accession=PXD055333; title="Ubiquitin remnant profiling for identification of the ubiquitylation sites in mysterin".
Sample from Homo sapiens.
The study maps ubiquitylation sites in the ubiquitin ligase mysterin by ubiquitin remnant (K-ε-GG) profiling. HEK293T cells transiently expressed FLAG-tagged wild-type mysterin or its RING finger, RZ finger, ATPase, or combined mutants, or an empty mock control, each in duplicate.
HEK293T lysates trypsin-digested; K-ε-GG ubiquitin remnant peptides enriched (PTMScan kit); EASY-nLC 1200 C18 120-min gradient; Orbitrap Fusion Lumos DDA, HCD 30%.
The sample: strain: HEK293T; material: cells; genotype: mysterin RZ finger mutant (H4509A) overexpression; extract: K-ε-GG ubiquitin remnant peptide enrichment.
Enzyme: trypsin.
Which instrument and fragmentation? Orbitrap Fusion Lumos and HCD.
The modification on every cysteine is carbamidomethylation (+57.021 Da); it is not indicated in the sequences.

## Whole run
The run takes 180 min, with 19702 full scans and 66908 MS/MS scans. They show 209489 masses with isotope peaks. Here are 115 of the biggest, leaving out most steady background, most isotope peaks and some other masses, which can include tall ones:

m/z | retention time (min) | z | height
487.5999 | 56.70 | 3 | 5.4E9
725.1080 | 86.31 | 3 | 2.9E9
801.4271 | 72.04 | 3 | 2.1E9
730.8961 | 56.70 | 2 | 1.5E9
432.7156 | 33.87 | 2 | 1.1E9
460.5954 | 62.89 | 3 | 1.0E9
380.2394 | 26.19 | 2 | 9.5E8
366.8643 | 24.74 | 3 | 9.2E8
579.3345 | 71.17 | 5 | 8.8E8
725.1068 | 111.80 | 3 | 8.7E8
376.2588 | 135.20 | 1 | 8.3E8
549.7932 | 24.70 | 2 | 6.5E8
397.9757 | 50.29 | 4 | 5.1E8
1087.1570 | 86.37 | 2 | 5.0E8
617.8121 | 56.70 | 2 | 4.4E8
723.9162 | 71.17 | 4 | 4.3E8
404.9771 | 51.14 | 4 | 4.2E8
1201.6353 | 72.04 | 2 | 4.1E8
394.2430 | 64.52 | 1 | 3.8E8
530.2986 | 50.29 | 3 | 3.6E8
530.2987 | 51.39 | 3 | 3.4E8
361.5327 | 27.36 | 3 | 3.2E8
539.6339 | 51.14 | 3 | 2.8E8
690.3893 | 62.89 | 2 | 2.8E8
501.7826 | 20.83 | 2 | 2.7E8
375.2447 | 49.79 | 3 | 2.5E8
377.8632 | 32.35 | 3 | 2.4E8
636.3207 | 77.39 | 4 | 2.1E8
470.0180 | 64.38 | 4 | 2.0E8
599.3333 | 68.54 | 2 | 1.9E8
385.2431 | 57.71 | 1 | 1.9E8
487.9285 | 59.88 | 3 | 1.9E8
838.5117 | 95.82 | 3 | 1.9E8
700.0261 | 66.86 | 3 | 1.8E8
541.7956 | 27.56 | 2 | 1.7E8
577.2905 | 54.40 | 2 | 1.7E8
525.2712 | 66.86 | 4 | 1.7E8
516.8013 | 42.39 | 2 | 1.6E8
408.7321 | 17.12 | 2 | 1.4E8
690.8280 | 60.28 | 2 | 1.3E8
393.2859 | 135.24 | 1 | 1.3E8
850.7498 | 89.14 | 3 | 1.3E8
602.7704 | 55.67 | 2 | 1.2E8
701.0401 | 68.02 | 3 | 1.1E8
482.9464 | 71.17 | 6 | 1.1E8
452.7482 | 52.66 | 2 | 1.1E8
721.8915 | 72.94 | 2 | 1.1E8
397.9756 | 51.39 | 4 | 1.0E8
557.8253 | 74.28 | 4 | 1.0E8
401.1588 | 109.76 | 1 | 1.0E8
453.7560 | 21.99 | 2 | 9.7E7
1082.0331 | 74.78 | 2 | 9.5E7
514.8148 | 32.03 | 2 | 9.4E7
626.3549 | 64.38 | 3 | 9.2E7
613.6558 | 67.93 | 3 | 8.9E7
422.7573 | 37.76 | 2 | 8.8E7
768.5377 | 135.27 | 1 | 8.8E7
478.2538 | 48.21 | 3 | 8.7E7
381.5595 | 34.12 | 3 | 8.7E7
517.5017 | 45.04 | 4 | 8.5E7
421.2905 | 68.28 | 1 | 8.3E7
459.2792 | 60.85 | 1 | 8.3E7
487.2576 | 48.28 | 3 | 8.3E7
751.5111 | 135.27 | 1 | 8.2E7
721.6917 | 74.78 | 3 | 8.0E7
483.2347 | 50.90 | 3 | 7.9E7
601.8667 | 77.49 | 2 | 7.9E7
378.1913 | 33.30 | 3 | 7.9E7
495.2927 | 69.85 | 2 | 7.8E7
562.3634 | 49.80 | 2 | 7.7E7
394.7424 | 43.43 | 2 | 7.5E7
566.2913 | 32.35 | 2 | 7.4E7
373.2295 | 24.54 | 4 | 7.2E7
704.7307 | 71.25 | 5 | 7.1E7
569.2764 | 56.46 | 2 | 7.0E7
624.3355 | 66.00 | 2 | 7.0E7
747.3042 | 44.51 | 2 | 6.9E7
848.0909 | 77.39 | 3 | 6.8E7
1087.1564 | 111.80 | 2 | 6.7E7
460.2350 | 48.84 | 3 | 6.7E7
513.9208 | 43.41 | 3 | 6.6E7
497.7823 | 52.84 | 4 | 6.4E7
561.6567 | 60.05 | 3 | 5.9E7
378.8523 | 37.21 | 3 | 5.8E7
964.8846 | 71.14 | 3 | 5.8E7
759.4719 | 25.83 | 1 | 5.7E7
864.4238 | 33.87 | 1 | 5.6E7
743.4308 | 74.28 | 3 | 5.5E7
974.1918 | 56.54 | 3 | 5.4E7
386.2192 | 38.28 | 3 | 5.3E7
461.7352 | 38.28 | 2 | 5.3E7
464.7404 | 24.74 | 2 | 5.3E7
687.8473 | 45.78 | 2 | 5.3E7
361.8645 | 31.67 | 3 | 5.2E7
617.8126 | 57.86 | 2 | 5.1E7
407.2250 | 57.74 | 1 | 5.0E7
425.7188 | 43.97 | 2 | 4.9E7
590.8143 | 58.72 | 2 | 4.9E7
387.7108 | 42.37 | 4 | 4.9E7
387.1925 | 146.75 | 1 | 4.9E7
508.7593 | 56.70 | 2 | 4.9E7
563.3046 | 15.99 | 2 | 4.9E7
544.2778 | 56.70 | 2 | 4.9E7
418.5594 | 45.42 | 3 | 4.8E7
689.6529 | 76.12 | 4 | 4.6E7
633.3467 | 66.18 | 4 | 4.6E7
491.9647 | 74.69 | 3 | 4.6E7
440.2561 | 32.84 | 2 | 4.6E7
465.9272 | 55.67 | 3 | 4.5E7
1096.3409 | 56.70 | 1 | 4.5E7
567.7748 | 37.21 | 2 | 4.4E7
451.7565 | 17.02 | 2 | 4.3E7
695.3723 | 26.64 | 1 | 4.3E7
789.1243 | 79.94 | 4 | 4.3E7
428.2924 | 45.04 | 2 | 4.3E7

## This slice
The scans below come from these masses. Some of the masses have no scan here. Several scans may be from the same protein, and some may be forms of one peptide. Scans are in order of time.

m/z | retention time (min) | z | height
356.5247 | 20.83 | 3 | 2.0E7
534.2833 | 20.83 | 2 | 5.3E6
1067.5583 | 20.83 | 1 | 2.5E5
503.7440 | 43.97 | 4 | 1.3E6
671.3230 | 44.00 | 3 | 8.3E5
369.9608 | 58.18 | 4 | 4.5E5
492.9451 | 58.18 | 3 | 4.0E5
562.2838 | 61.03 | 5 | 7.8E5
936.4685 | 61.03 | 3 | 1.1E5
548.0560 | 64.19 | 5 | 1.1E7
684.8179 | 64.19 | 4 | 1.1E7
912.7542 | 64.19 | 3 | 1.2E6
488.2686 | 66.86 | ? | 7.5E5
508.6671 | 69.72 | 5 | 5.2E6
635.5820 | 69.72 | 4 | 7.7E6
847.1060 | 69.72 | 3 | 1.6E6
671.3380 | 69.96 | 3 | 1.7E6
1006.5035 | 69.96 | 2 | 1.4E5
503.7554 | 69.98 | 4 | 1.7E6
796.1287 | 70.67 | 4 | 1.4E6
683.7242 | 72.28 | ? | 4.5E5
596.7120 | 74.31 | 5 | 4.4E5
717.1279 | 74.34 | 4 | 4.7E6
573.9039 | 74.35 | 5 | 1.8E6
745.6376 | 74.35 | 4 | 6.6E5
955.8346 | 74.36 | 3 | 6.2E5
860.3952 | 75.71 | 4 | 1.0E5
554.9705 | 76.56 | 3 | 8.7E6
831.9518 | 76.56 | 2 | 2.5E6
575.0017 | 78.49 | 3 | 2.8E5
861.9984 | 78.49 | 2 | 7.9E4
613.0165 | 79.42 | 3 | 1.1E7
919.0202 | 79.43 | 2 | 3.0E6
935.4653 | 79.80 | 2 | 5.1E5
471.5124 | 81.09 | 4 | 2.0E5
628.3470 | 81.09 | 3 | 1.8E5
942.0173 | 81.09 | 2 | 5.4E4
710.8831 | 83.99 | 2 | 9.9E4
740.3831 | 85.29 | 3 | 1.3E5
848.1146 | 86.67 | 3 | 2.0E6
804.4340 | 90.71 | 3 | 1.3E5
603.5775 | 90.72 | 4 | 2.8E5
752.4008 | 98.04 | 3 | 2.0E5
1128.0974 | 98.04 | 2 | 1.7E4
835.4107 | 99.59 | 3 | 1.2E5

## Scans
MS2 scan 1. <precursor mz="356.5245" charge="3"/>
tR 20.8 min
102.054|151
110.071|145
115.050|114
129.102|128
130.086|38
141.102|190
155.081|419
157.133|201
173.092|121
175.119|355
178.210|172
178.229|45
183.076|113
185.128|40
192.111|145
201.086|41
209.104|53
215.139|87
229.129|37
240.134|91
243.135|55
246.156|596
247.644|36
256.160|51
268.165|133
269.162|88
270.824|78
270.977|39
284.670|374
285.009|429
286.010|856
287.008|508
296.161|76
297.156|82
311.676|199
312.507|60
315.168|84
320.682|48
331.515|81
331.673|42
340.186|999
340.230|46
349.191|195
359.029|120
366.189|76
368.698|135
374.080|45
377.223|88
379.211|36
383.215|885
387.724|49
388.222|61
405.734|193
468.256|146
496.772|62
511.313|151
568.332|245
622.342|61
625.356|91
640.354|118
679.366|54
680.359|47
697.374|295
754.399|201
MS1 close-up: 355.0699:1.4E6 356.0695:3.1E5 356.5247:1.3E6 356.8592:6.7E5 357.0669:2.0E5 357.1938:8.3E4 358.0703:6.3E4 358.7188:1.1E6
Best hit: EAIEK[+114.0429]HAR
ID confidence: firm, 99%
Protein: E3 ubiquitin-protein ligase RNF213 (RNF213, Q63HN8)
Assigned peaks:
102.054|151 a1
110.071|145 Imm-H
115.050|114 ?
129.102|128 ?
130.086|38 ?
141.102|190 ?
155.081|419 ?
157.133|201 ?
173.092|121 a2
175.119|355 y1
178.210|172 ?
178.229|45 ?
183.076|113 b2-H2O
185.128|40 ?
192.111|145 y3(2+)
201.086|41 b2
209.104|53 ?
215.139|87 ?
229.129|37 y2-NH3
240.134|91 ?
243.135|55 ?
246.156|596 y2
247.644|36 ?
256.160|51 ?
268.165|133 ?
269.162|88 ?
270.824|78 ?
270.977|39 ?
284.670|374 ?
285.009|429 ?
286.010|856 ?
287.008|508 ?
296.161|76 b3-H2O
297.156|82 ?
311.676|199 ?
312.507|60 ?
315.168|84 ?
320.682|48 ?
331.515|81 ?
331.673|42 ?
340.186|999 ?
340.230|46 ?
349.191|195 ?
359.029|120 ?
366.189|76 y3-NH3
368.698|135 y5-H2O(2+)
374.080|45 ?
377.223|88 ?
379.211|36 ?
383.215|885 y3
387.724|49 ?
388.222|61 ?
405.734|193 ?
468.256|146 ?
496.772|62 ?
511.313|151 ?
568.332|245 ?
622.342|61 ?
625.356|91 y4
640.354|118 ?
679.366|54 ?
680.359|47 ?
697.374|295 ?
754.399|201 y5

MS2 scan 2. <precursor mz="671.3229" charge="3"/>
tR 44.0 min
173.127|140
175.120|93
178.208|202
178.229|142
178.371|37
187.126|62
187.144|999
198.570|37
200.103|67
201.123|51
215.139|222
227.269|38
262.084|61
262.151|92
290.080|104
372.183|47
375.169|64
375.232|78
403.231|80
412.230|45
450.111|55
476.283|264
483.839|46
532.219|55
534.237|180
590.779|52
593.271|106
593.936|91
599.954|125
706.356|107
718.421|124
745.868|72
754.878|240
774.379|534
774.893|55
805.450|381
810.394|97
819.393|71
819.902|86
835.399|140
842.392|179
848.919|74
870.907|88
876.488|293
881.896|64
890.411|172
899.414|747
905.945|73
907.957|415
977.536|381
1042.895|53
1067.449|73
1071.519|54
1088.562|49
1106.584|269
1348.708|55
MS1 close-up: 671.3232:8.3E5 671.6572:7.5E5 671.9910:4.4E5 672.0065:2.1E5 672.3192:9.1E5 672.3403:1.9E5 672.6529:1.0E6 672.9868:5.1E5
Best hit: TLCECK[+114.0429]ETASK[+114.0429]TLSR
ID confidence: good, 90%
Protein: E3 ubiquitin-protein ligase RNF213 (RNF213, Q63HN8)
Assigned peaks:
173.127|140 internal LS-CO
175.120|93 y1
178.208|202 ?
178.229|142 ?
178.371|37 ?
187.126|62 ?
187.144|999 a2
198.570|37 ?
200.103|67 ?
201.123|51 internal LS
215.139|222 b2
227.269|38 ?
262.084|61 internal CE-CO
262.151|92 y2
290.080|104 internal CE
372.183|47 ?
375.169|64 b3
375.232|78 y3
403.231|80 y6(2+)
412.230|45 ?
450.111|55 internal CEC
476.283|264 y4
483.839|46 ?
532.219|55 internal ECK[+114.0429]
534.237|180 ?
590.779|52 ?
593.271|106 ?
593.936|91 ?
599.954|125 ?
706.356|107 ?
718.421|124 y5
745.868|72 y11-H2O(2+)
754.878|240 y11(2+)
774.379|534 ?
774.893|55 ?
805.450|381 y6
810.394|97 y12-H2O(2+)
819.393|71 y12(2+)
819.902|86 ?
835.399|140 ?
842.392|179 ?
848.919|74 ?
870.907|88 ?
876.488|293 y7
881.896|64 ?
890.411|172 y13-H2O(2+)
899.414|747 y13(2+)
905.945|73 ?
907.957|415 ?
977.536|381 y8
1042.895|53 ?
1067.449|73 ?
1071.519|54 ?
1088.562|49 y9-H2O
1106.584|269 y9
1348.708|55 y10

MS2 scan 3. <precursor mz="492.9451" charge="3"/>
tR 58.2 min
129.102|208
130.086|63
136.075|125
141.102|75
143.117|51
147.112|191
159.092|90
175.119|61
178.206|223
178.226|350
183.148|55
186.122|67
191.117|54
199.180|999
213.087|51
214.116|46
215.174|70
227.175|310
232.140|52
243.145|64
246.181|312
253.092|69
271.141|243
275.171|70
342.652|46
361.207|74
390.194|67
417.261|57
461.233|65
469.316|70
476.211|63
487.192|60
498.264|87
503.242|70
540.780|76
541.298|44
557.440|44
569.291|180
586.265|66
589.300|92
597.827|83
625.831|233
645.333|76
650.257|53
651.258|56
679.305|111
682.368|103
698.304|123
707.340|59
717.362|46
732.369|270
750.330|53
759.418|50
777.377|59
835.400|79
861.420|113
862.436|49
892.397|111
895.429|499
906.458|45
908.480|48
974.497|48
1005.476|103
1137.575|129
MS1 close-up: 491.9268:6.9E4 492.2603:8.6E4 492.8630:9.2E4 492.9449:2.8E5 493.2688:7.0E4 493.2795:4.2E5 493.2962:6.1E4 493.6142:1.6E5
Best hit: LLLK[+114.0429]YSFHDVK
ID confidence: firm, 99%
Protein: E3 ubiquitin-protein ligase RNF213 (RNF213, Q63HN8)
Assigned peaks:
129.102|208 y1-H2O
130.086|63 y1-NH3
136.075|125 Imm-Y
141.102|75 ?
143.117|51 ?
147.112|191 y1
159.092|90 ?
175.119|61 ?
178.206|223 ?
178.226|350 ?
183.148|55 ?
186.122|67 ?
191.117|54 ?
199.180|999 a2
213.087|51 ?
214.116|46 ?
215.174|70 ?
227.175|310 b2
232.140|52 ?
243.145|64 ?
246.181|312 y2
253.092|69 internal HD
271.141|243 ?
275.171|70 ?
342.652|46 ?
361.207|74 y3
390.194|67 ?
417.261|57 ?
461.233|65 ?
469.316|70 ?
476.211|63 ?
487.192|60 internal SFHD
498.264|87 y4
503.242|70 ?
540.780|76 ?
541.298|44 ?
557.440|44 ?
569.291|180 y8(2+)
586.265|66 ?
589.300|92 ?
597.827|83 ?
625.831|233 y9(2+)
645.333|76 y5
650.257|53 ?
651.258|56 ?
679.305|111 ?
682.368|103 y10(2+)
698.304|123 ?
707.340|59 ?
717.362|46 ?
732.369|270 y6
750.330|53 ?
759.418|50 ?
777.377|59 ?
835.400|79 ?
861.420|113 ?
862.436|49 ?
892.397|111 ?
895.429|499 y7
906.458|45 ?
908.480|48 ?
974.497|48 ?
1005.476|103 ?
1137.575|129 y8

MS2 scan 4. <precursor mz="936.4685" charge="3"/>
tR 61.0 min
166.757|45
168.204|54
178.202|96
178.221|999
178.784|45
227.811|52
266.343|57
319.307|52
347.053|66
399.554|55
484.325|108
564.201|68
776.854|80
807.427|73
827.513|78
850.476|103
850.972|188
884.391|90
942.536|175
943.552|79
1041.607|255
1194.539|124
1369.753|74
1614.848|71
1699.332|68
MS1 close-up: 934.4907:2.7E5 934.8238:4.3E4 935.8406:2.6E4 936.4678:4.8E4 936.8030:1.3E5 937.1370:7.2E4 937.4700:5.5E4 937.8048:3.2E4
Best hit: HCEHTK[+114.0429]SLSPFNDVVDK[+114.0429]TPVIR
ID confidence: speculative, 35%
Protein: E3 ubiquitin-protein ligase RNF213 (RNF213, Q63HN8), if the peptide is right
Assigned peaks:
166.757|45 ?
168.204|54 ?
178.202|96 ?
178.221|999 ?
178.784|45 ?
227.811|52 ?
266.343|57 ?
319.307|52 ?
347.053|66 ?
399.554|55 ?
484.325|108 y4
564.201|68 b4
776.854|80 b12(2+)
807.427|73 y13(2+)
827.513|78 y6
850.476|103 ?
850.972|188 ?
884.391|90 ?
942.536|175 y7
943.552|79 ?
1041.607|255 y8
1194.539|124 b9
1369.753|74 y11
1614.848|71 ?
1699.332|68 ?

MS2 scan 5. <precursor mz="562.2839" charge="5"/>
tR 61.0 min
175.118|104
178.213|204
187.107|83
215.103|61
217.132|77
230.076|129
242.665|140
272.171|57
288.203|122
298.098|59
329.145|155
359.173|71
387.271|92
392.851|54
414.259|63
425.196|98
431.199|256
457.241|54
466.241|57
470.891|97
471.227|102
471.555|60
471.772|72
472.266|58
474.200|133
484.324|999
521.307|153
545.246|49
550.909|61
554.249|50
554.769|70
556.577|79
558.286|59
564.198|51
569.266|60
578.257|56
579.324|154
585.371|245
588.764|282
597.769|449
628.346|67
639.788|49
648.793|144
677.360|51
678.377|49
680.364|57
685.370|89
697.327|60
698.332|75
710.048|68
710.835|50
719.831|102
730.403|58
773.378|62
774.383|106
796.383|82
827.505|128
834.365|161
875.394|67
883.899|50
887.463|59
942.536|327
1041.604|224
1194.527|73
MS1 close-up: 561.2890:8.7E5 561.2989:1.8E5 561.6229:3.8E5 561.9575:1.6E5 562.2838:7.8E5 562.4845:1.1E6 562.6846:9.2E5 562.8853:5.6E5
Best hit: HCEHTK[+114.0429]SLSPFNDVVDK[+114.0429]TPVIR
ID confidence: fair, 80%
Protein: E3 ubiquitin-protein ligase RNF213 (RNF213, Q63HN8), if the peptide is right
Assigned peaks:
175.118|104 y1
178.213|204 ?
187.107|83 internal DV-CO
215.103|61 internal DV
217.132|77 ?
230.076|129 internal ND
242.665|140 y4(2+)
272.171|57 ?
288.203|122 y2
298.098|59 b2
329.145|155 internal NDV
359.173|71 internal PFN
387.271|92 y3
392.851|54 ?
414.259|63 y6(2+)
425.196|98 ?
431.199|256 b10(3+)
457.241|54 internal VDK[+114.0429]
466.241|57 ?
470.891|97 ?
471.227|102 ?
471.555|60 ?
471.772|72 y7(2+)
472.266|58 ?
474.200|133 internal PFND
484.324|999 y4
521.307|153 y8(2+)
545.246|49 b8-H2O(2+)
550.909|61 ?
554.249|50 b8(2+)
554.769|70 ?
556.577|79 b13(3+)
558.286|59 internal VDK[+114.0429]T
564.198|51 b4
569.266|60 ?
578.257|56 ?
579.324|154 ?
585.371|245 y5
588.764|282 b9-H2O(2+)
597.769|449 b9(2+)
628.346|67 ?
639.788|49 ?
648.793|144 ?
677.360|51 ?
678.377|49 ?
680.364|57 ?
685.370|89 y11(2+)
697.327|60 ?
698.332|75 ?
710.048|68 ?
710.835|50 ?
719.831|102 b11(2+)
730.403|58 ?
773.378|62 ?
774.383|106 ?
796.383|82 ?
827.505|128 y6
834.365|161 b13(2+)
875.394|67 ?
883.899|50 b14(2+)
887.463|59 ?
942.536|327 y7
1041.604|224 y8
1194.527|73 b9

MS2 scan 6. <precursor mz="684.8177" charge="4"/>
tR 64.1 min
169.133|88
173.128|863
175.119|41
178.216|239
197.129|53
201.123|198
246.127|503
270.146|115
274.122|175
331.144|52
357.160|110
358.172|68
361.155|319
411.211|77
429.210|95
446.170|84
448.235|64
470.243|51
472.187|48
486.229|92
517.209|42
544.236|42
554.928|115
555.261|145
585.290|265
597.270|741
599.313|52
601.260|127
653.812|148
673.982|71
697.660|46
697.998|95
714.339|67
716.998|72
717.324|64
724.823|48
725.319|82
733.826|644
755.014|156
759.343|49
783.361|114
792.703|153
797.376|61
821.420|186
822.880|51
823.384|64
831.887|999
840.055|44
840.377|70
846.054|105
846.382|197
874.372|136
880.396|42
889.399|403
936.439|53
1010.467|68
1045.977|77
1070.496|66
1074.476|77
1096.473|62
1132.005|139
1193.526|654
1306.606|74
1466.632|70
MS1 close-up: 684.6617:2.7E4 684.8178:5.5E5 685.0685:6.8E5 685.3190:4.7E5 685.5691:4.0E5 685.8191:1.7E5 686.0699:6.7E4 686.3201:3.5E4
Best hit: SICLGDAK[+114.0429]DPVCLPCDHVHCLR
ID confidence: firm, 99%
Protein: E3 ubiquitin-protein ligase RNF213 (RNF213, Q63HN8)
Assigned peaks:
169.133|88 internal PV-CO
173.128|863 a2
175.119|41 y1
178.216|239 ?
197.129|53 internal PV
201.123|198 b2
246.127|503 internal IC-CO
270.146|115 ?
274.122|175 internal IC
331.144|52 internal CLG
357.160|110 internal PVC
358.172|68 internal K[+114.0429]D
361.155|319 b3
411.211|77 y6(2+)
429.210|95 internal DAK[+114.0429]
446.170|84 internal CLGD
448.235|64 y3
470.243|51 internal PVCL
472.187|48 internal DPVC
486.229|92 internal GDAK[+114.0429]
517.209|42 ?
544.236|42 internal DAK[+114.0429]D
554.928|115 y13(3+)
555.261|145 y13(3+) M+1
585.290|265 y4
597.270|741 y9(2+)
599.313|52 ?
601.260|127 ?
653.812|148 y10(2+)
673.982|71 y15(3+)
697.660|46 y16(3+)
697.998|95 y16(3+) M+1
714.339|67 ?
716.998|72 ?
717.324|64 b7
724.823|48 y11-H2O(2+)
725.319|82 y11-NH3(2+)
733.826|644 y11(2+)
755.014|156 y18(3+)
759.343|49 ?
783.361|114 y12(2+)
792.703|153 y19(3+)
797.376|61 ?
821.420|186 y6
822.880|51 y13-H2O(2+)
823.384|64 y13-NH3(2+)
831.887|999 y13(2+)
840.055|44 ?
840.377|70 ?
846.054|105 y20(3+)
846.382|197 y20(3+) M+1
874.372|136 ?
880.396|42 y14-H2O(2+)
889.399|403 y14(2+)
936.439|53 y7
1010.467|68 y15(2+)
1045.977|77 y16(2+)
1070.496|66 ?
1074.476|77 b9
1096.473|62 y8
1132.005|139 y18(2+)
1193.526|654 y9
1306.606|74 y10
1466.632|70 y11

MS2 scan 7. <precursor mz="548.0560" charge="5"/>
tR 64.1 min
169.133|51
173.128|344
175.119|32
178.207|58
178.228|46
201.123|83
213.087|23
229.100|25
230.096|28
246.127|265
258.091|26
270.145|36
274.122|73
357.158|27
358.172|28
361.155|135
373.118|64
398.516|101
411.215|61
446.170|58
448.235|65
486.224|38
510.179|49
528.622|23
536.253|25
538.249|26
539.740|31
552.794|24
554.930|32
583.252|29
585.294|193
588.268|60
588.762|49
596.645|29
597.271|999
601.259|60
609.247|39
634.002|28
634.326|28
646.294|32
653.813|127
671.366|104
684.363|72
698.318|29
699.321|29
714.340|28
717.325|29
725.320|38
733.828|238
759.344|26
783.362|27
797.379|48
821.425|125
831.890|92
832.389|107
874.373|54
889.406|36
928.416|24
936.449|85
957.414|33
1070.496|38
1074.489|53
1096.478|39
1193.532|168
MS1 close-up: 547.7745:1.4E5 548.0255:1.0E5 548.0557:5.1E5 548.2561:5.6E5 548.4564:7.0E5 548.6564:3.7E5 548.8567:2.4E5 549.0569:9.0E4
The same neutral mass as scan 6, in a different charge state and at about the same time. The peaks in common include that scan's y9, y9(2+), y10(2+), y11(2+), y12(2+), y13(2+), y13(3+) and y14(2+).
Best hit: SICLGDAK[+114.0429]DPVCLPCDHVHCLR
ID confidence: firm, 99%
Protein: E3 ubiquitin-protein ligase RNF213 (RNF213, Q63HN8)
Assigned peaks:
169.133|51 ?
173.128|344 a2
175.119|32 y1
178.207|58 ?
178.228|46 ?
201.123|83 b2
213.087|23 internal DP
229.100|25 ?
230.096|28 internal PC-CO
246.127|265 internal IC-CO
258.091|26 internal PC
270.145|36 ?
274.122|73 internal IC
357.158|27 internal PVC
358.172|28 internal K[+114.0429]D
361.155|135 b3
373.118|64 internal PCD
398.516|101 y9(3+)
411.215|61 y6(2+)
446.170|58 internal CLGD
448.235|65 y3
486.224|38 ?
510.179|49 internal PCDH
528.622|23 ?
536.253|25 ?
538.249|26 ?
539.740|31 y8-H2O(2+)
552.794|24 ?
554.930|32 y13(3+)
583.252|29 ?
585.294|193 y4
588.268|60 y9-H2O(2+)
588.762|49 y9-NH3(2+)
596.645|29 ?
597.271|999 y9(2+)
601.259|60 ?
609.247|39 internal PCDHV
634.002|28 ?
634.326|28 ?
646.294|32 b6
653.813|127 y10(2+)
671.366|104 ?
684.363|72 y5
698.318|29 ?
699.321|29 b7-H2O
714.340|28 ?
717.325|29 b7
725.320|38 y11-NH3(2+)
733.828|238 y11(2+)
759.344|26 ?
783.362|27 y12(2+)
797.379|48 ?
821.425|125 y6
831.890|92 y13(2+)
832.389|107 y13(2+) M+1
874.373|54 ?
889.406|36 y14(2+)
928.416|24 ?
936.449|85 y7
957.414|33 ?
1070.496|38 ?
1074.489|53 b9
1096.478|39 y8
1193.532|168 y9

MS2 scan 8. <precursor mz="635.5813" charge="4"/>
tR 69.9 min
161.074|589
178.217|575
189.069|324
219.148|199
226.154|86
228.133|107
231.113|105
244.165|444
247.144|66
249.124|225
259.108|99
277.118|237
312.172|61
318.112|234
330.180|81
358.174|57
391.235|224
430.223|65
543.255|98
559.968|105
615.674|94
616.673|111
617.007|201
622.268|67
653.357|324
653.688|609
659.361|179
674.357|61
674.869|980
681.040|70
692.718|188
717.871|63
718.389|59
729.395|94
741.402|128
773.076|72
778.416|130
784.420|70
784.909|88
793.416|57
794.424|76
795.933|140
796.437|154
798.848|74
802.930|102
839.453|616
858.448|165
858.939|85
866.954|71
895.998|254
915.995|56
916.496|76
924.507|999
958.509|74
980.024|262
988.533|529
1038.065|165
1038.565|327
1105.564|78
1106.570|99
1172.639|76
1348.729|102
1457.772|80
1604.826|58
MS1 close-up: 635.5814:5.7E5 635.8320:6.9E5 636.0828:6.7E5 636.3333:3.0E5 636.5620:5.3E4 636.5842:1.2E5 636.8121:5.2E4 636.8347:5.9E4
Best hit: GMEFVQGLSK[+114.0429]PGRPHQWVFPK
ID confidence: firm, 99%
Protein: E3 ubiquitin-protein ligase RNF213 (RNF213, Q63HN8)
Assigned peaks:
161.074|589 a2
178.217|575 ?
189.069|324 b2
219.148|199 internal FV-CO
226.154|86 y2-H2O
228.133|107 internal VQ
231.113|105 ?
244.165|444 y2
247.144|66 internal FV
249.124|225 internal EF-CO
259.108|99 internal EF-H2O
277.118|237 internal EF
312.172|61 ?
318.112|234 b3
330.180|81 y5-NH3(2+)
358.174|57 ?
391.235|224 y3
430.223|65 ?
543.255|98 ?
559.968|105 y13(3+)
615.674|94 ?
616.673|111 y15(3+)
617.007|201 y15(3+) M+1
622.268|67 ?
653.357|324 ?
653.688|609 ?
659.361|179 y16(3+)
674.357|61 ?
674.869|980 y11(2+)
681.040|70 ?
692.718|188 ?
717.871|63 ?
718.389|59 ?
729.395|94 ?
741.402|128 y18(3+)
773.076|72 ?
778.416|130 ?
784.420|70 y19(3+)
784.909|88 ?
793.416|57 ?
794.424|76 ?
795.933|140 y12(2+)
796.437|154 y12(2+) M+1
798.848|74 ?
802.930|102 ?
839.453|616 y13(2+)
858.448|165 ?
858.939|85 ?
866.954|71 ?
895.998|254 y14(2+)
915.995|56 y15-NH3(2+)
916.496|76 y15-NH3(2+) M+1
924.507|999 y15(2+)
958.509|74 ?
980.024|262 y16-NH3(2+)
988.533|529 y16(2+)
1038.065|165 y17(2+)
1038.565|327 y8
1105.564|78 ?
1106.570|99 ?
1172.639|76 ?
1348.729|102 y11
1457.772|80 ?
1604.826|58 ?

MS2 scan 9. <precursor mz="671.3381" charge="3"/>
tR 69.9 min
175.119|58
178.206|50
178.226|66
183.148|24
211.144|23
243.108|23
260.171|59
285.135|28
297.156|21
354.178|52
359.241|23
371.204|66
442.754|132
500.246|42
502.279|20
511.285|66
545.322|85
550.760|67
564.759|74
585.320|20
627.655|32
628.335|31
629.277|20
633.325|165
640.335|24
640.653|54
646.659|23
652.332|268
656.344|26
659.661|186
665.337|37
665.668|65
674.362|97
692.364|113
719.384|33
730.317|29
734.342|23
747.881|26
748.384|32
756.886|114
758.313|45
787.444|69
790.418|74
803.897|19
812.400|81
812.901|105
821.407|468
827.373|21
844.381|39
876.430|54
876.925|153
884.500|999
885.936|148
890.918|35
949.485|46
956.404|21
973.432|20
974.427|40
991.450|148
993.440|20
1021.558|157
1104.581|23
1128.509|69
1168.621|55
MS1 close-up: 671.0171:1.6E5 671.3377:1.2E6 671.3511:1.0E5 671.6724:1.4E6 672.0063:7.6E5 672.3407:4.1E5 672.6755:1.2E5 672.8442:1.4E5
Best hit: K[+114.0429]QEESQFHPLEWLAR
ID confidence: firm, 99%
Protein: E3 ubiquitin-protein ligase RNF213 (RNF213, Q63HN8)
Assigned peaks:
175.119|58 y1
178.206|50 ?
178.226|66 ?
183.148|24 internal PL-CO
211.144|23 internal PL
243.108|23 ?
260.171|59 ?
285.135|28 internal FH
297.156|21 ?
354.178|52 b2-NH3
359.241|23 y3
371.204|66 b2
442.754|132 y7(2+)
500.246|42 b3
502.279|20 y8-H2O(2+)
511.285|66 y8(2+)
545.322|85 y4
550.760|67 ?
564.759|74 b8(2+)
585.320|20 ?
627.655|32 ?
628.335|31 ?
629.277|20 ?
633.325|165 ?
640.335|24 y10-NH3(2+)
640.653|54 ?
646.659|23 ?
652.332|268 ?
656.344|26 ?
659.661|186 ?
665.337|37 parent-H2O(3+)
665.668|65 parent-NH3(3+)
674.362|97 y5
692.364|113 y11(2+)
719.384|33 ?
730.317|29 ?
734.342|23 b11(2+)
747.881|26 y12-H2O(2+)
748.384|32 y12-H2O(2+) M+1
756.886|114 y12(2+)
758.313|45 ?
787.444|69 y6
790.418|74 ?
803.897|19 ?
812.400|81 y13-H2O(2+)
812.901|105 y13-NH3(2+)
821.407|468 y13(2+)
827.373|21 ?
844.381|39 b6
876.430|54 y14-H2O(2+)
876.925|153 y14-NH3(2+)
884.500|999 y7
885.936|148 ?
890.918|35 ?
949.485|46 ?
956.404|21 ?
973.432|20 b7-H2O
974.427|40 b7-NH3
991.450|148 b7
993.440|20 ?
1021.558|157 y8
1104.581|23 ?
1128.509|69 b8
1168.621|55 y9

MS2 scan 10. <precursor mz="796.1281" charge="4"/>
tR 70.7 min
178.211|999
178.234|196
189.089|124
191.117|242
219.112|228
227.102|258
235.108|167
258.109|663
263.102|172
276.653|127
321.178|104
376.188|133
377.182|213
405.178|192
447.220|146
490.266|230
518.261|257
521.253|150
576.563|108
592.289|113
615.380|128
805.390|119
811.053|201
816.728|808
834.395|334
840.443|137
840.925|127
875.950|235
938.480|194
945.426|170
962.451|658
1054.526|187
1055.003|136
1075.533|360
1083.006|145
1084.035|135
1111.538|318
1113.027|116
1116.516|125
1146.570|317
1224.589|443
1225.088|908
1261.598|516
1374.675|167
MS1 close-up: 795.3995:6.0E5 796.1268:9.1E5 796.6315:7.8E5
Best hit: unassigned

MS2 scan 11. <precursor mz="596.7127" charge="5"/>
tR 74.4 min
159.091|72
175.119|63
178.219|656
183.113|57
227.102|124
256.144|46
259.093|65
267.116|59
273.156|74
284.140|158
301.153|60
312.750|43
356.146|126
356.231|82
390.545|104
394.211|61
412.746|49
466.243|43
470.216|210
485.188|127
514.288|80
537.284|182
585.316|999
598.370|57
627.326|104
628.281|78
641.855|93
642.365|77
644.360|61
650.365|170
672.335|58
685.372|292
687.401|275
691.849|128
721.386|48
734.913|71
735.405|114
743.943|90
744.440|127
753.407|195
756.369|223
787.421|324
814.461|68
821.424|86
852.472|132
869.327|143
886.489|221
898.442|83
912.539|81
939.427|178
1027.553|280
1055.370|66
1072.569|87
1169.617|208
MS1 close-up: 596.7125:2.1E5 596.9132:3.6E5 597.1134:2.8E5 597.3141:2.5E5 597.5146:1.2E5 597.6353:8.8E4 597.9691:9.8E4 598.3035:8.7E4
Best hit: K[+114.0429]LK[+114.0429]AASEAPEEEVSLPWVHLAYQR
ID confidence: good, 85%
Protein: E3 ubiquitin-protein ligase RNF213 (RNF213, Q63HN8)
Assigned peaks:
159.091|72 Imm-W
175.119|63 y1
178.219|656 ?
183.113|57 ?
227.102|124 internal PE
256.144|46 internal PW-CO
259.093|65 internal EE
267.116|59 ?
273.156|74 ?
284.140|158 internal PW
301.153|60 ?
312.750|43 ?
356.146|126 internal PEE
356.231|82 b2
390.545|104 y9(3+)
394.211|61 y6(2+)
412.746|49 ?
466.243|43 y3
470.216|210 ?
485.188|127 internal PEEE
514.288|80 b8(2+)
537.284|182 y4
585.316|999 y9(2+)
598.370|57 b3
627.326|104 b10(2+)
628.281|78 ?
641.855|93 y10(2+)
642.365|77 ?
644.360|61 ?
650.365|170 y5
672.335|58 ?
685.372|292 y11(2+)
687.401|275 ?
691.849|128 b11(2+)
721.386|48 ?
734.913|71 y12(2+)
735.405|114 ?
743.943|90 ?
744.440|127 ?
753.407|195 ?
756.369|223 b12(2+)
787.421|324 y6
814.461|68 ?
821.424|86 ?
852.472|132 ?
869.327|143 ?
886.489|221 y7
898.442|83 ?
912.539|81 ?
939.427|178 ?
1027.553|280 b8
1055.370|66 ?
1072.569|87 y8
1169.617|208 y9

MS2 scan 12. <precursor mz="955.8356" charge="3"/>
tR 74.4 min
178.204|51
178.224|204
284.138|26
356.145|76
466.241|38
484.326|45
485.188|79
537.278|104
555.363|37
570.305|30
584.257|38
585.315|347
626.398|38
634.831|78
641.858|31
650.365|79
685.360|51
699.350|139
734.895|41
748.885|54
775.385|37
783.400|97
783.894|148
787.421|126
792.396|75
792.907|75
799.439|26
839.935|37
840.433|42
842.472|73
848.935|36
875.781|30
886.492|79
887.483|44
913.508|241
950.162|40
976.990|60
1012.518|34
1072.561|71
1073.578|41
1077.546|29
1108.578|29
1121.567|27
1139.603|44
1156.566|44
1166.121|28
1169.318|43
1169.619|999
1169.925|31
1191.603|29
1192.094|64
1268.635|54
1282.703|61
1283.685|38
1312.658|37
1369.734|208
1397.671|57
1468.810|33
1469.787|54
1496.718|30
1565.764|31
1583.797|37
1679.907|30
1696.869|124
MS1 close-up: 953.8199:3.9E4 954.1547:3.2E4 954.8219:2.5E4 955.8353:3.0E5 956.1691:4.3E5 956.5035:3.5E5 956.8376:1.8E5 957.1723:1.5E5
Relative to scan 11, this peptide measures about 114.04 Da lighter. The peaks in common include that scan's y6, y7, y8, y9, y9(2+), y10(2+), y11(2+) and y12(2+). Shifted by that mass, divided by the ion's charge: scan 11's b3 to 484.326, b8 to 913.508, b10(2+) to 570.305, b11(2+) to 634.831, b12(2+) to 699.350.
Best hit: KLK[+114.0429]AASEAPEEEVSLPWVHLAYQR
ID confidence: good, 90%
Next best: K[+114.0429]LKAASEAPEEEVSLPWVHLAYQR - speculative, 10%
Protein: E3 ubiquitin-protein ligase RNF213 (RNF213, Q63HN8)
Assigned peaks for the leading candidate:
178.204|51 ?
178.224|204 ?
284.138|26 internal PW
356.145|76 internal PEE
466.241|38 y3
484.326|45 b3
485.188|79 internal PEEE
537.278|104 y4
555.363|37 b4
570.305|30 b10(2+)
584.257|38 internal PEEEV
585.315|347 y9(2+)
626.398|38 b5
634.831|78 b11(2+)
641.858|31 y10(2+)
650.365|79 y5
685.360|51 y11(2+)
699.350|139 b12(2+)
734.895|41 y12(2+)
748.885|54 b13(2+)
775.385|37 ?
783.400|97 b14-H2O(2+)
783.894|148 b14-NH3(2+)
787.421|126 y6
792.396|75 b14(2+)
792.907|75 ?
799.439|26 y13(2+)
839.935|37 b15-H2O(2+)
840.433|42 b15-NH3(2+)
842.472|73 b7
848.935|36 b15(2+)
875.781|30 ?
886.492|79 y7
887.483|44 ?
913.508|241 b8
950.162|40 parent-NH3(3+)
976.990|60 y16(2+)
1012.518|34 y17(2+)
1072.561|71 y8
1073.578|41 ?
1077.546|29 ?
1108.578|29 b19(2+)
1121.567|27 ?
1139.603|44 b10
1156.566|44 ?
1166.121|28 ?
1169.318|43 ?
1169.619|999 y9
1169.925|31 ?
1191.603|29 y21(2+)
1192.094|64 y21(2+) M+1
1268.635|54 b11
1282.703|61 y10
1283.685|38 ?
1312.658|37 y22(2+)
1369.734|208 y11
1397.671|57 b12
1468.810|33 y12
1469.787|54 ?
1496.718|30 ?
1565.764|31 b14-H2O
1583.797|37 b14
1679.907|30 ?
1696.869|124 b15

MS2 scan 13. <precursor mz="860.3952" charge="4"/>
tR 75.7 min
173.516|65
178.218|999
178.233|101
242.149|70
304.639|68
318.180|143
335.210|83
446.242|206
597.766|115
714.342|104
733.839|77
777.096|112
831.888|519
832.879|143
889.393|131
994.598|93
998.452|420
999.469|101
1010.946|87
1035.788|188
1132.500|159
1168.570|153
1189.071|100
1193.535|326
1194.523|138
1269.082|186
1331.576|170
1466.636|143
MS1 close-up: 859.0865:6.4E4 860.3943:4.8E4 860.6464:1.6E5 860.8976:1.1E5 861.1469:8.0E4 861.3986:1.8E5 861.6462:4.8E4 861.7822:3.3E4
Relative to scan 7, the neutral mass is about 702.31 Da heavier. Recurring here: scan 7's y9, y11(2+), y13(2+) and y14(2+).
Best hit: FGIQPCSICLGDAK[+114.0429]DPVCLPCDHVHCLR
ID confidence: tentative, 60%
Protein: E3 ubiquitin-protein ligase RNF213 (RNF213, Q63HN8), if the peptide is right
Assigned peaks:
173.516|65 ?
178.218|999 ?
178.233|101 ?
242.149|70 internal IQ
304.639|68 ?
318.180|143 b3
335.210|83 ?
446.242|206 b4
597.766|115 ?
714.342|104 ?
733.839|77 y11(2+)
777.096|112 ?
831.888|519 y13(2+)
832.879|143 ?
889.393|131 y14(2+)
994.598|93 ?
998.452|420 y24(3+)
999.469|101 ?
1010.946|87 ?
1035.788|188 ?
1132.500|159 ?
1168.570|153 ?
1189.071|100 ?
1193.535|326 y9
1194.523|138 ?
1269.082|186 ?
1331.576|170 b12-NH3
1466.636|143 y11

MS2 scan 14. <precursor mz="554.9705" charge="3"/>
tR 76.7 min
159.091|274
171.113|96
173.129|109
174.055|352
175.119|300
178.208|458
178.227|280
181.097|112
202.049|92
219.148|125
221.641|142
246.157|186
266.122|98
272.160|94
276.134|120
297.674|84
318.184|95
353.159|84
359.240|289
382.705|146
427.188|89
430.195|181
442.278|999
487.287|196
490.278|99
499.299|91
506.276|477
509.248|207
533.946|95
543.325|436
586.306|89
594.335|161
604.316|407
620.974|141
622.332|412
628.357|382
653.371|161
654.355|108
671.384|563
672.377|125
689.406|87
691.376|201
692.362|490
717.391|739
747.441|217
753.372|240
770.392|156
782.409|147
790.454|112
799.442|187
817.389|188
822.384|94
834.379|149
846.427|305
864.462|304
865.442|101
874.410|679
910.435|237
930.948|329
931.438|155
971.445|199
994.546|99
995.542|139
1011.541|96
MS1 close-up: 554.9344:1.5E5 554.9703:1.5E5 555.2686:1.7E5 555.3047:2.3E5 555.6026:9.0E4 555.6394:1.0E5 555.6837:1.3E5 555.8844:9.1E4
Best hit: K[+114.0429]FVDIFQQTPLGR
ID confidence: firm, 99%
Protein: E3 ubiquitin-protein ligase RNF213 (RNF213, Q63HN8)
Assigned peaks:
159.091|274 ?
171.113|96 ?
173.129|109 ?
174.055|352 ?
175.119|300 y1
178.208|458 ?
178.227|280 ?
181.097|112 ?
202.049|92 ?
219.148|125 ?
221.641|142 y4(2+)
246.157|186 ?
266.122|98 ?
272.160|94 ?
276.134|120 ?
297.674|84 ?
318.184|95 ?
353.159|84 ?
359.240|289 ?
382.705|146 ?
427.188|89 ?
430.195|181 ?
442.278|999 y4
487.287|196 ?
490.278|99 ?
499.299|91 ?
506.276|477 ?
509.248|207 ?
533.946|95 ?
543.325|436 y5
586.306|89 ?
594.335|161 ?
604.316|407 ?
620.974|141 ?
622.332|412 ?
628.357|382 ?
653.371|161 y6-H2O
654.355|108 y6-NH3
671.384|563 y6
672.377|125 ?
689.406|87 ?
691.376|201 ?
692.362|490 ?
717.391|739 b5
747.441|217 ?
753.372|240 ?
770.392|156 ?
782.409|147 y7-NH3
790.454|112 ?
799.442|187 y7
817.389|188 ?
822.384|94 ?
834.379|149 ?
846.427|305 ?
864.462|304 b6
865.442|101 ?
874.410|679 ?
910.435|237 ?
930.948|329 ?
931.438|155 ?
971.445|199 ?
994.546|99 ?
995.542|139 ?
1011.541|96 ?

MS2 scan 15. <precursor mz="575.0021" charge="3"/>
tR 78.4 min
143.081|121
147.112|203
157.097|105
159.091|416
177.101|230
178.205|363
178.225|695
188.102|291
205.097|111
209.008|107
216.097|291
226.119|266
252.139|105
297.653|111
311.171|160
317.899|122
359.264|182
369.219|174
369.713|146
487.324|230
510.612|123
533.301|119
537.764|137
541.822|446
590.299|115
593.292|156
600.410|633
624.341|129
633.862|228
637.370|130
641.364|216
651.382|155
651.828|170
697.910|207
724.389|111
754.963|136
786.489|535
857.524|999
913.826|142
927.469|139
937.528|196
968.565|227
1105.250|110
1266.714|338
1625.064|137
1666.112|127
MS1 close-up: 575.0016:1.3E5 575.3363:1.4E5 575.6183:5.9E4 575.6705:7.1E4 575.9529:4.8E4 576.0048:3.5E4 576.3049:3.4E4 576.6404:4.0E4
Best hit: NTLKPSPQAWLQLVK
ID confidence: firm, 99%
Protein: E3 ubiquitin-protein ligase RNF213 (RNF213, Q63HN8)
Assigned peaks:
143.081|121 ?
147.112|203 y1
157.097|105 ?
159.091|416 Imm-W
177.101|230 ?
178.205|363 ?
178.225|695 ?
188.102|291 a2
205.097|111 ?
209.008|107 ?
216.097|291 b2
226.119|266 internal PQ
252.139|105 ?
297.653|111 ?
311.171|160 b3-H2O
317.899|122 ?
359.264|182 y3
369.219|174 ?
369.713|146 b7(2+)
487.324|230 y4
510.612|123 ?
533.301|119 y9-NH3(2+)
537.764|137 ?
541.822|446 y9(2+)
590.299|115 ?
593.292|156 ?
600.410|633 y5
624.341|129 b6-NH3
633.862|228 y11(2+)
637.370|130 ?
641.364|216 b6
651.382|155 ?
651.828|170 ?
697.910|207 y12(2+)
724.389|111 ?
754.963|136 ?
786.489|535 y6
857.524|999 y7
913.826|142 ?
927.469|139 ?
937.528|196 b9
968.565|227 y8-NH3
1105.250|110 ?
1266.714|338 y11
1625.064|137 ?
1666.112|127 ?

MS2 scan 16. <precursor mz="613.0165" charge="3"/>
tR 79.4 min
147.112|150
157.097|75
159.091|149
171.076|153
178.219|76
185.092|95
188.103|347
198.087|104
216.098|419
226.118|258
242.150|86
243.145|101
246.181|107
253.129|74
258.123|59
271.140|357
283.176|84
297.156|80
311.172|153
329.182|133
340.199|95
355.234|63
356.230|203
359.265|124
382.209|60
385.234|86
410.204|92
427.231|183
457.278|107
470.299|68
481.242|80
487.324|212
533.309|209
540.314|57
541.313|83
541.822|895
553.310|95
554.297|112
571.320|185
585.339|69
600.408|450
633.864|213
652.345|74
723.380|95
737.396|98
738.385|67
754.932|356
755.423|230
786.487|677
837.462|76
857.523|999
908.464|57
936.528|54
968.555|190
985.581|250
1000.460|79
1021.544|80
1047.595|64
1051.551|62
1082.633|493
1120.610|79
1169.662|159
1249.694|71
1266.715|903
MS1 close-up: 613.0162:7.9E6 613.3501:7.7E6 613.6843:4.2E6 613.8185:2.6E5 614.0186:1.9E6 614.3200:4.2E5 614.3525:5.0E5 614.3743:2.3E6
Compared with scan 15, this peptide measures about 114.04 Da heavier. The peaks in common include that scan's y3, y4, y5, y6, y7, y9(2+), y11 and y11(2+). Shifted by that mass, divided by the ion's charge: scan 15's b9 to 1051.551, y12(2+) to 754.932.
Best hit: NTLK[+114.0429]PSPQAWLQLVK
ID confidence: firm, 99%
Protein: E3 ubiquitin-protein ligase RNF213 (RNF213, Q63HN8)
Assigned peaks:
147.112|150 y1
157.097|75 internal PS-CO
159.091|149 Imm-W
171.076|153 ?
178.219|76 ?
185.092|95 internal PS
188.103|347 a2
198.087|104 b2-H2O
216.098|419 b2
226.118|258 internal PQ
242.150|86 internal LQ
243.145|101 ?
246.181|107 y2
253.129|74 ?
258.123|59 internal AW
271.140|357 ?
283.176|84 ?
297.156|80 internal PQA
311.172|153 b3-H2O
329.182|133 b3
340.199|95 internal K[+114.0429]P
355.234|63 internal LQL
356.230|203 internal LK[+114.0429]
359.265|124 y3
382.209|60 ?
385.234|86 y6-NH3(2+)
410.204|92 internal PSPQ
427.231|183 internal K[+114.0429]PS
457.278|107 internal TLK[+114.0429]
470.299|68 y4-NH3
481.242|80 internal PSPQA
487.324|212 y4
533.309|209 y9-NH3(2+)
540.314|57 internal LK[+114.0429]PS
541.313|83 internal WLQL
541.822|895 y9(2+)
553.310|95 b4-H2O
554.297|112 b4-NH3
571.320|185 b4
585.339|69 y10(2+)
600.408|450 y5
633.864|213 y11(2+)
652.345|74 ?
723.380|95 ?
737.396|98 b6-H2O
738.385|67 ?
754.932|356 y12(2+)
755.423|230 ?
786.487|677 y6
837.462|76 ?
857.523|999 y7
908.464|57 ?
936.528|54 ?
968.555|190 y8-NH3
985.581|250 y8
1000.460|79 ?
1021.544|80 ?
1047.595|64 ?
1051.551|62 b9
1082.633|493 y9
1120.610|79 ?
1169.662|159 y10
1249.694|71 y11-NH3
1266.715|903 y11

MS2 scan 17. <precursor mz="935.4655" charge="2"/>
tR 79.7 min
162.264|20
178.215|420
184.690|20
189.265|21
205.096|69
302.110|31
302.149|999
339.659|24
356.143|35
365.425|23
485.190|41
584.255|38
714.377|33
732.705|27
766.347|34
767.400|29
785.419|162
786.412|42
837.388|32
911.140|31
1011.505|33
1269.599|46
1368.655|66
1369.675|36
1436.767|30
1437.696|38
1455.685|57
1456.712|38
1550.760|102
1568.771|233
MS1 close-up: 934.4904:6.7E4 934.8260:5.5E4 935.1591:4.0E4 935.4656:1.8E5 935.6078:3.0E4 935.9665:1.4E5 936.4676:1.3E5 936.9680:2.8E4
Best hit: LK[+114.0429]AASEAPEEEVSLPW
ID confidence: firm, 99%
Protein: E3 ubiquitin-protein ligase RNF213 (RNF213, Q63HN8)
Assigned peaks:
162.264|20 ?
178.215|420 ?
184.690|20 ?
189.265|21 ?
205.096|69 y1
302.110|31 ?
302.149|999 y2
339.659|24 ?
356.143|35 internal PEE
365.425|23 ?
485.190|41 ?
584.255|38 internal PEEEV
714.377|33 b6
732.705|27 ?
766.347|34 ?
767.400|29 b7-H2O
785.419|162 b7
786.412|42 ?
837.388|32 ?
911.140|31 ?
1011.505|33 b9
1269.599|46 b11
1368.655|66 b12
1369.675|36 ?
1436.767|30 ?
1437.696|38 b13-H2O
1455.685|57 b13
1456.712|38 ?
1550.760|102 b14-H2O
1568.771|233 b14

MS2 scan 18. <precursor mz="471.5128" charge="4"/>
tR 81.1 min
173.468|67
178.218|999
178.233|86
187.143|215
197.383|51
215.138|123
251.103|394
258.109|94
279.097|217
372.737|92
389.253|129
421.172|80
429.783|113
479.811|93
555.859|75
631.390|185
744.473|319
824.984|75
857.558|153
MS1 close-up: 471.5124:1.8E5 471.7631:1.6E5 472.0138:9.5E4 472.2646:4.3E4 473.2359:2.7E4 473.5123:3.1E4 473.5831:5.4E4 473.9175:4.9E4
Best hit: DYIQEYLTLLK[+114.0429]K[+114.0429]K
ID confidence: good, 90%
Protein: E3 ubiquitin-protein ligase RNF213 (RNF213, Q63HN8)
Assigned peaks:
173.468|67 ?
178.218|999 ?
178.233|86 ?
187.143|215 internal LT-CO
197.383|51 ?
215.138|123 internal LT
251.103|394 a2
258.109|94 internal QE
279.097|217 b2
372.737|92 y4(2+)
389.253|129 y2
421.172|80 internal QEY
429.783|113 ?
479.811|93 y6(2+)
555.859|75 ?
631.390|185 y3
744.473|319 y4
824.984|75 ?
857.558|153 y5

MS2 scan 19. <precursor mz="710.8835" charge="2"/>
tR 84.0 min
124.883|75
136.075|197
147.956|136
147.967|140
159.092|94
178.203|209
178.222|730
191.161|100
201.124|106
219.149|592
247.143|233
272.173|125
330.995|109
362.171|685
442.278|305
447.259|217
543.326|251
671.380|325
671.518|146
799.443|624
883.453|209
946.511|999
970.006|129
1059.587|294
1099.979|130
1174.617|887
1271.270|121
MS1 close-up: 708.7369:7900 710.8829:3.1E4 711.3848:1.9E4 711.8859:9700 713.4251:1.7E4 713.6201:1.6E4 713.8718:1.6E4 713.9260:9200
Against scan 14, the neutral mass is about 242.14 Da lighter. The peaks in common include scan 14's y4, y5, y6 and y7.
Best hit: FVDIFQQTPLGR
ID confidence: firm, 99%
Protein: E3 ubiquitin-protein ligase RNF213 (RNF213, Q63HN8)
Assigned peaks:
124.883|75 ?
136.075|197 ?
147.956|136 ?
147.967|140 ?
159.092|94 ?
178.203|209 ?
178.222|730 ?
191.161|100 ?
201.124|106 ?
219.149|592 a2
247.143|233 b2
272.173|125 ?
330.995|109 ?
362.171|685 b3
442.278|305 y4
447.259|217 ?
543.326|251 y5
671.380|325 y6
671.518|146 ?
799.443|624 y7
883.453|209 ?
946.511|999 y8
970.006|129 ?
1059.587|294 y9
1099.979|130 ?
1174.617|887 y10
1271.270|121 ?

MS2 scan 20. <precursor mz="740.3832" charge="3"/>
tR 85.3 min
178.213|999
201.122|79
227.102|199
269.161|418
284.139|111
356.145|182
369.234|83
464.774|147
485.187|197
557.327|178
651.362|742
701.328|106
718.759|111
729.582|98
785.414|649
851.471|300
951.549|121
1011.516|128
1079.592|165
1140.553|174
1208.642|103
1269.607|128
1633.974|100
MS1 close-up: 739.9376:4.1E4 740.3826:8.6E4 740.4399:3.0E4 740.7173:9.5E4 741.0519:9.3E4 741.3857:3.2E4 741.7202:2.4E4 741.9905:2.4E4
Compared with scan 17, the neutral mass is about 349.21 Da heavier. The peaks in common include that scan's b7, b9 and b11. Moved by the same mass: that scan's y2 to 651.362 (y5 here).
Best hit: LK[+114.0429]AASEAPEEEVSLPWVHL
ID confidence: good, 90%
Protein: E3 ubiquitin-protein ligase RNF213 (RNF213, Q63HN8)
Assigned peaks:
178.213|999 ?
201.122|79 internal SL
227.102|199 internal PE
269.161|418 y2
284.139|111 internal PW
356.145|182 internal PEE
369.234|83 ?
464.774|147 ?
485.187|197 internal PEEE
557.327|178 ?
651.362|742 y5
701.328|106 ?
718.759|111 ?
729.582|98 ?
785.414|649 b7
851.471|300 y7
951.549|121 ?
1011.516|128 b9
1079.592|165 y9
1140.553|174 b10
1208.642|103 y10
1269.607|128 b11
1633.974|100 ?

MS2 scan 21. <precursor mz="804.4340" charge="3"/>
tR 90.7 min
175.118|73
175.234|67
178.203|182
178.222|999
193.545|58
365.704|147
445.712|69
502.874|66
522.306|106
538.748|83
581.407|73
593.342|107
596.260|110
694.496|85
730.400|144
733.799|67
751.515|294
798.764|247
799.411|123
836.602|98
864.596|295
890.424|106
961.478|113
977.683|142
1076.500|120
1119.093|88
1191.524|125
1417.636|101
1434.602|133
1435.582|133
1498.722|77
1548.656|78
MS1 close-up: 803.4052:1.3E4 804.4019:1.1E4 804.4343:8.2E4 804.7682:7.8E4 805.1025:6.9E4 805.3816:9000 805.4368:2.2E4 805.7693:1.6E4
Best hit: RVVLLLGLLNEDDACHASFLR
ID confidence: firm, 99%
Protein: E3 ubiquitin-protein ligase RNF213 (RNF213, Q63HN8)
Assigned peaks:
175.118|73 y1
175.234|67 ?
178.203|182 ?
178.222|999 ?
193.545|58 ?
365.704|147 y6(2+)
445.712|69 y7(2+)
502.874|66 ?
522.306|106 y4
538.748|83 y9(2+)
581.407|73 b5
593.342|107 y5
596.260|110 y10(2+)
694.496|85 b6
730.400|144 y6
733.799|67 ?
751.515|294 b7
798.764|247 parent-NH3(3+)
799.411|123 ?
836.602|98 a8
864.596|295 b8
890.424|106 y7
961.478|113 y8
977.683|142 b9
1076.500|120 y9
1119.093|88 b20(2+)
1191.524|125 y10
1417.636|101 ?
1434.602|133 y12
1435.582|133 ?
1498.722|77 ?
1548.656|78 ?

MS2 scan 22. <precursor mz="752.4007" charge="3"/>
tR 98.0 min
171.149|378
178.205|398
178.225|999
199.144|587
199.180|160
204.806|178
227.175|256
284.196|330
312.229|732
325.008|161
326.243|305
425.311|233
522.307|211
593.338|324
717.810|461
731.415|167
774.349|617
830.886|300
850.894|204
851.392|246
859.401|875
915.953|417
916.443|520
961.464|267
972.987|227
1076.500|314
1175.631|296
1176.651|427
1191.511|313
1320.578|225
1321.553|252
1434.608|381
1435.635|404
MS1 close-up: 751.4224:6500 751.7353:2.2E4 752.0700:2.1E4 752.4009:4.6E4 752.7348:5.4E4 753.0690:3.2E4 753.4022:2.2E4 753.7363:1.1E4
Relative to scan 21, this peptide measures about 156.10 Da lighter. Recurring here: scan 21's y4, y5, y8, y9, y10 and y12. Moved by the same mass: scan 21's b5 to 425.311 (b4 here).
Best hit: VVLLLGLLNEDDACHASFLR
ID confidence: firm, 99%
Protein: E3 ubiquitin-protein ligase RNF213 (RNF213, Q63HN8)
Assigned peaks:
171.149|378 a2
178.205|398 ?
178.225|999 ?
199.144|587 b2
199.180|160 internal LL-CO
204.806|178 ?
227.175|256 internal LL
284.196|330 internal LLG
312.229|732 b3
325.008|161 ?
326.243|305 internal VLL
425.311|233 b4
522.307|211 y4
593.338|324 y5
717.810|461 y12(2+)
731.415|167 ?
774.349|617 y13(2+)
830.886|300 y14(2+)
850.894|204 y15-NH3(2+)
851.392|246 y15-NH3(2+) M+1
859.401|875 y15(2+)
915.953|417 y16(2+)
916.443|520 ?
961.464|267 y8
972.987|227 ?
1076.500|314 y9
1175.631|296 ?
1176.651|427 ?
1191.511|313 y10
1320.578|225 y11
1321.553|252 ?
1434.608|381 y12
1435.635|404 ?

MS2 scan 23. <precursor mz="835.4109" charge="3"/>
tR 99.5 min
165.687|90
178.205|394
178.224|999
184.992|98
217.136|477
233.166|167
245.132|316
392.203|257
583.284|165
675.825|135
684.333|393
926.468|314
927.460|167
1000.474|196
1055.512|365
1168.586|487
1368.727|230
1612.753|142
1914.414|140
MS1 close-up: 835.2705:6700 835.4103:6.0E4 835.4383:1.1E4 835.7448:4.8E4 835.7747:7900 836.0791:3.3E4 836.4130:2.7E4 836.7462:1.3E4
Best hit: MLFINCLEDSILEK[+114.0429]TSAYSR
ID confidence: firm, 99%
Protein: E3 ubiquitin-protein ligase RNF213 (RNF213, Q63HN8)
Assigned peaks:
165.687|90 ?
178.205|394 ?
178.224|999 ?
184.992|98 ?
217.136|477 a2
233.166|167 ?
245.132|316 b2
392.203|257 b3
583.284|165 y5
675.825|135 ?
684.333|393 y6
926.468|314 y7
927.460|167 ?
1000.474|196 y16(2+)
1055.512|365 y8
1168.586|487 y9
1368.727|230 y11
1612.753|142 ?
1914.414|140 ?

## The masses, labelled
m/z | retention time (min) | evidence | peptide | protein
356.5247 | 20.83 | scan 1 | EAIEK[+114.0429]HAR | RNF213
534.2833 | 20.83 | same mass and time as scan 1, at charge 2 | EAIEK[+114.0429]HAR | RNF213
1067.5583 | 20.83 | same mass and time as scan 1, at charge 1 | EAIEK[+114.0429]HAR | RNF213
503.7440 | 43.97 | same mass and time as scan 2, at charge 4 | TLCECK[+114.0429]ETASK[+114.0429]TLSR | RNF213
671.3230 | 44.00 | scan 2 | TLCECK[+114.0429]ETASK[+114.0429]TLSR | RNF213
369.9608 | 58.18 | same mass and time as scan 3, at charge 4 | LLLK[+114.0429]YSFHDVK | RNF213
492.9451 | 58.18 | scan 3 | LLLK[+114.0429]YSFHDVK | RNF213
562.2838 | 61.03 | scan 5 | HCEHTK[+114.0429]SLSPFNDVVDK[+114.0429]TPVIR (uncertain) | RNF213, if the peptide is right
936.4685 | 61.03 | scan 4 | HCEHTK[+114.0429]SLSPFNDVVDK[+114.0429]TPVIR (only a guess) | RNF213, if the peptide is right
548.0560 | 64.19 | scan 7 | SICLGDAK[+114.0429]DPVCLPCDHVHCLR | RNF213
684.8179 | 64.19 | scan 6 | SICLGDAK[+114.0429]DPVCLPCDHVHCLR | RNF213
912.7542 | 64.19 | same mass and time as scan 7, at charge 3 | SICLGDAK[+114.0429]DPVCLPCDHVHCLR | RNF213
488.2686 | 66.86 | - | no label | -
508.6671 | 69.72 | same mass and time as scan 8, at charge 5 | GMEFVQGLSK[+114.0429]PGRPHQWVFPK | RNF213
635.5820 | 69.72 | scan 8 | GMEFVQGLSK[+114.0429]PGRPHQWVFPK | RNF213
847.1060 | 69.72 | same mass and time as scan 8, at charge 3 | GMEFVQGLSK[+114.0429]PGRPHQWVFPK | RNF213
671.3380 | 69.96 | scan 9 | K[+114.0429]QEESQFHPLEWLAR | RNF213
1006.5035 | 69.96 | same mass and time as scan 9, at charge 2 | K[+114.0429]QEESQFHPLEWLAR | RNF213
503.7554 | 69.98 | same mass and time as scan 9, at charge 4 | K[+114.0429]QEESQFHPLEWLAR | RNF213
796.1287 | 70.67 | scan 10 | no label | -
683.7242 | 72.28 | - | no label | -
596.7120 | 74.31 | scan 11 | K[+114.0429]LK[+114.0429]AASEAPEEEVSLPWVHLAYQR | RNF213
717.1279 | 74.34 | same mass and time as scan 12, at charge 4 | KLK[+114.0429]AASEAPEEEVSLPWVHLAYQR (site uncertain) | RNF213
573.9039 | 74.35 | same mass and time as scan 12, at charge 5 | KLK[+114.0429]AASEAPEEEVSLPWVHLAYQR (site uncertain) | RNF213
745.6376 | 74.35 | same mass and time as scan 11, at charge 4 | K[+114.0429]LK[+114.0429]AASEAPEEEVSLPWVHLAYQR | RNF213
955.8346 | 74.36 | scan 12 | KLK[+114.0429]AASEAPEEEVSLPWVHLAYQR (site uncertain) | RNF213
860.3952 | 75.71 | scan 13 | FGIQPCSICLGDAK[+114.0429]DPVCLPCDHVHCLR (uncertain) | RNF213, if the peptide is right
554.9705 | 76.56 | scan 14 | K[+114.0429]FVDIFQQTPLGR | RNF213
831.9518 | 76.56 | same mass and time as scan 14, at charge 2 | K[+114.0429]FVDIFQQTPLGR | RNF213
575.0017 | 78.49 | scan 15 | NTLKPSPQAWLQLVK | RNF213
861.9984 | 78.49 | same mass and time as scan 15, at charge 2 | NTLKPSPQAWLQLVK | RNF213
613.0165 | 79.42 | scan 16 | NTLK[+114.0429]PSPQAWLQLVK | RNF213
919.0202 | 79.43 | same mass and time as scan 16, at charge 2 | NTLK[+114.0429]PSPQAWLQLVK | RNF213
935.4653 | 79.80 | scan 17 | LK[+114.0429]AASEAPEEEVSLPW | RNF213
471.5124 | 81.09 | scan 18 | DYIQEYLTLLK[+114.0429]K[+114.0429]K | RNF213
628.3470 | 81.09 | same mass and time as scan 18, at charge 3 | DYIQEYLTLLK[+114.0429]K[+114.0429]K | RNF213
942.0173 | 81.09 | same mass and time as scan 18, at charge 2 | DYIQEYLTLLK[+114.0429]K[+114.0429]K | RNF213
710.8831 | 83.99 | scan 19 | FVDIFQQTPLGR | RNF213
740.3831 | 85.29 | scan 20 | LK[+114.0429]AASEAPEEEVSLPWVHL | RNF213
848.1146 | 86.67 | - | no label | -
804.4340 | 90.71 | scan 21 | RVVLLLGLLNEDDACHASFLR | RNF213
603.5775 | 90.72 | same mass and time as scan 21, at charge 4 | RVVLLLGLLNEDDACHASFLR | RNF213
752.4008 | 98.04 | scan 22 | VVLLLGLLNEDDACHASFLR | RNF213
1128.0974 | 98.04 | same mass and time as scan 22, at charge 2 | VVLLLGLLNEDDACHASFLR | RNF213
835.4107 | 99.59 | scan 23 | MLFINCLEDSILEK[+114.0429]TSAYSR | RNF213

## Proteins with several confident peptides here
- Scans 1, 2, 3, 6, 7, 8, 9, 11, 12, 14, 15, 16, 17, 18, 19, 20, 21, 22 and 23: 16 peptides of E3 ubiquitin-protein ligase RNF213 (RNF213, Q63HN8). These scans cover residues 3560-3580, 3592-3606, 3738-3750, 3797-3820, 3873-3887, 3977-3991, 3998-4019, 4053-4060, 4137-4160, 4172-4191 and 4288-4308 of its 5207 residues. Scans 4, 5 and 13 may belong here too.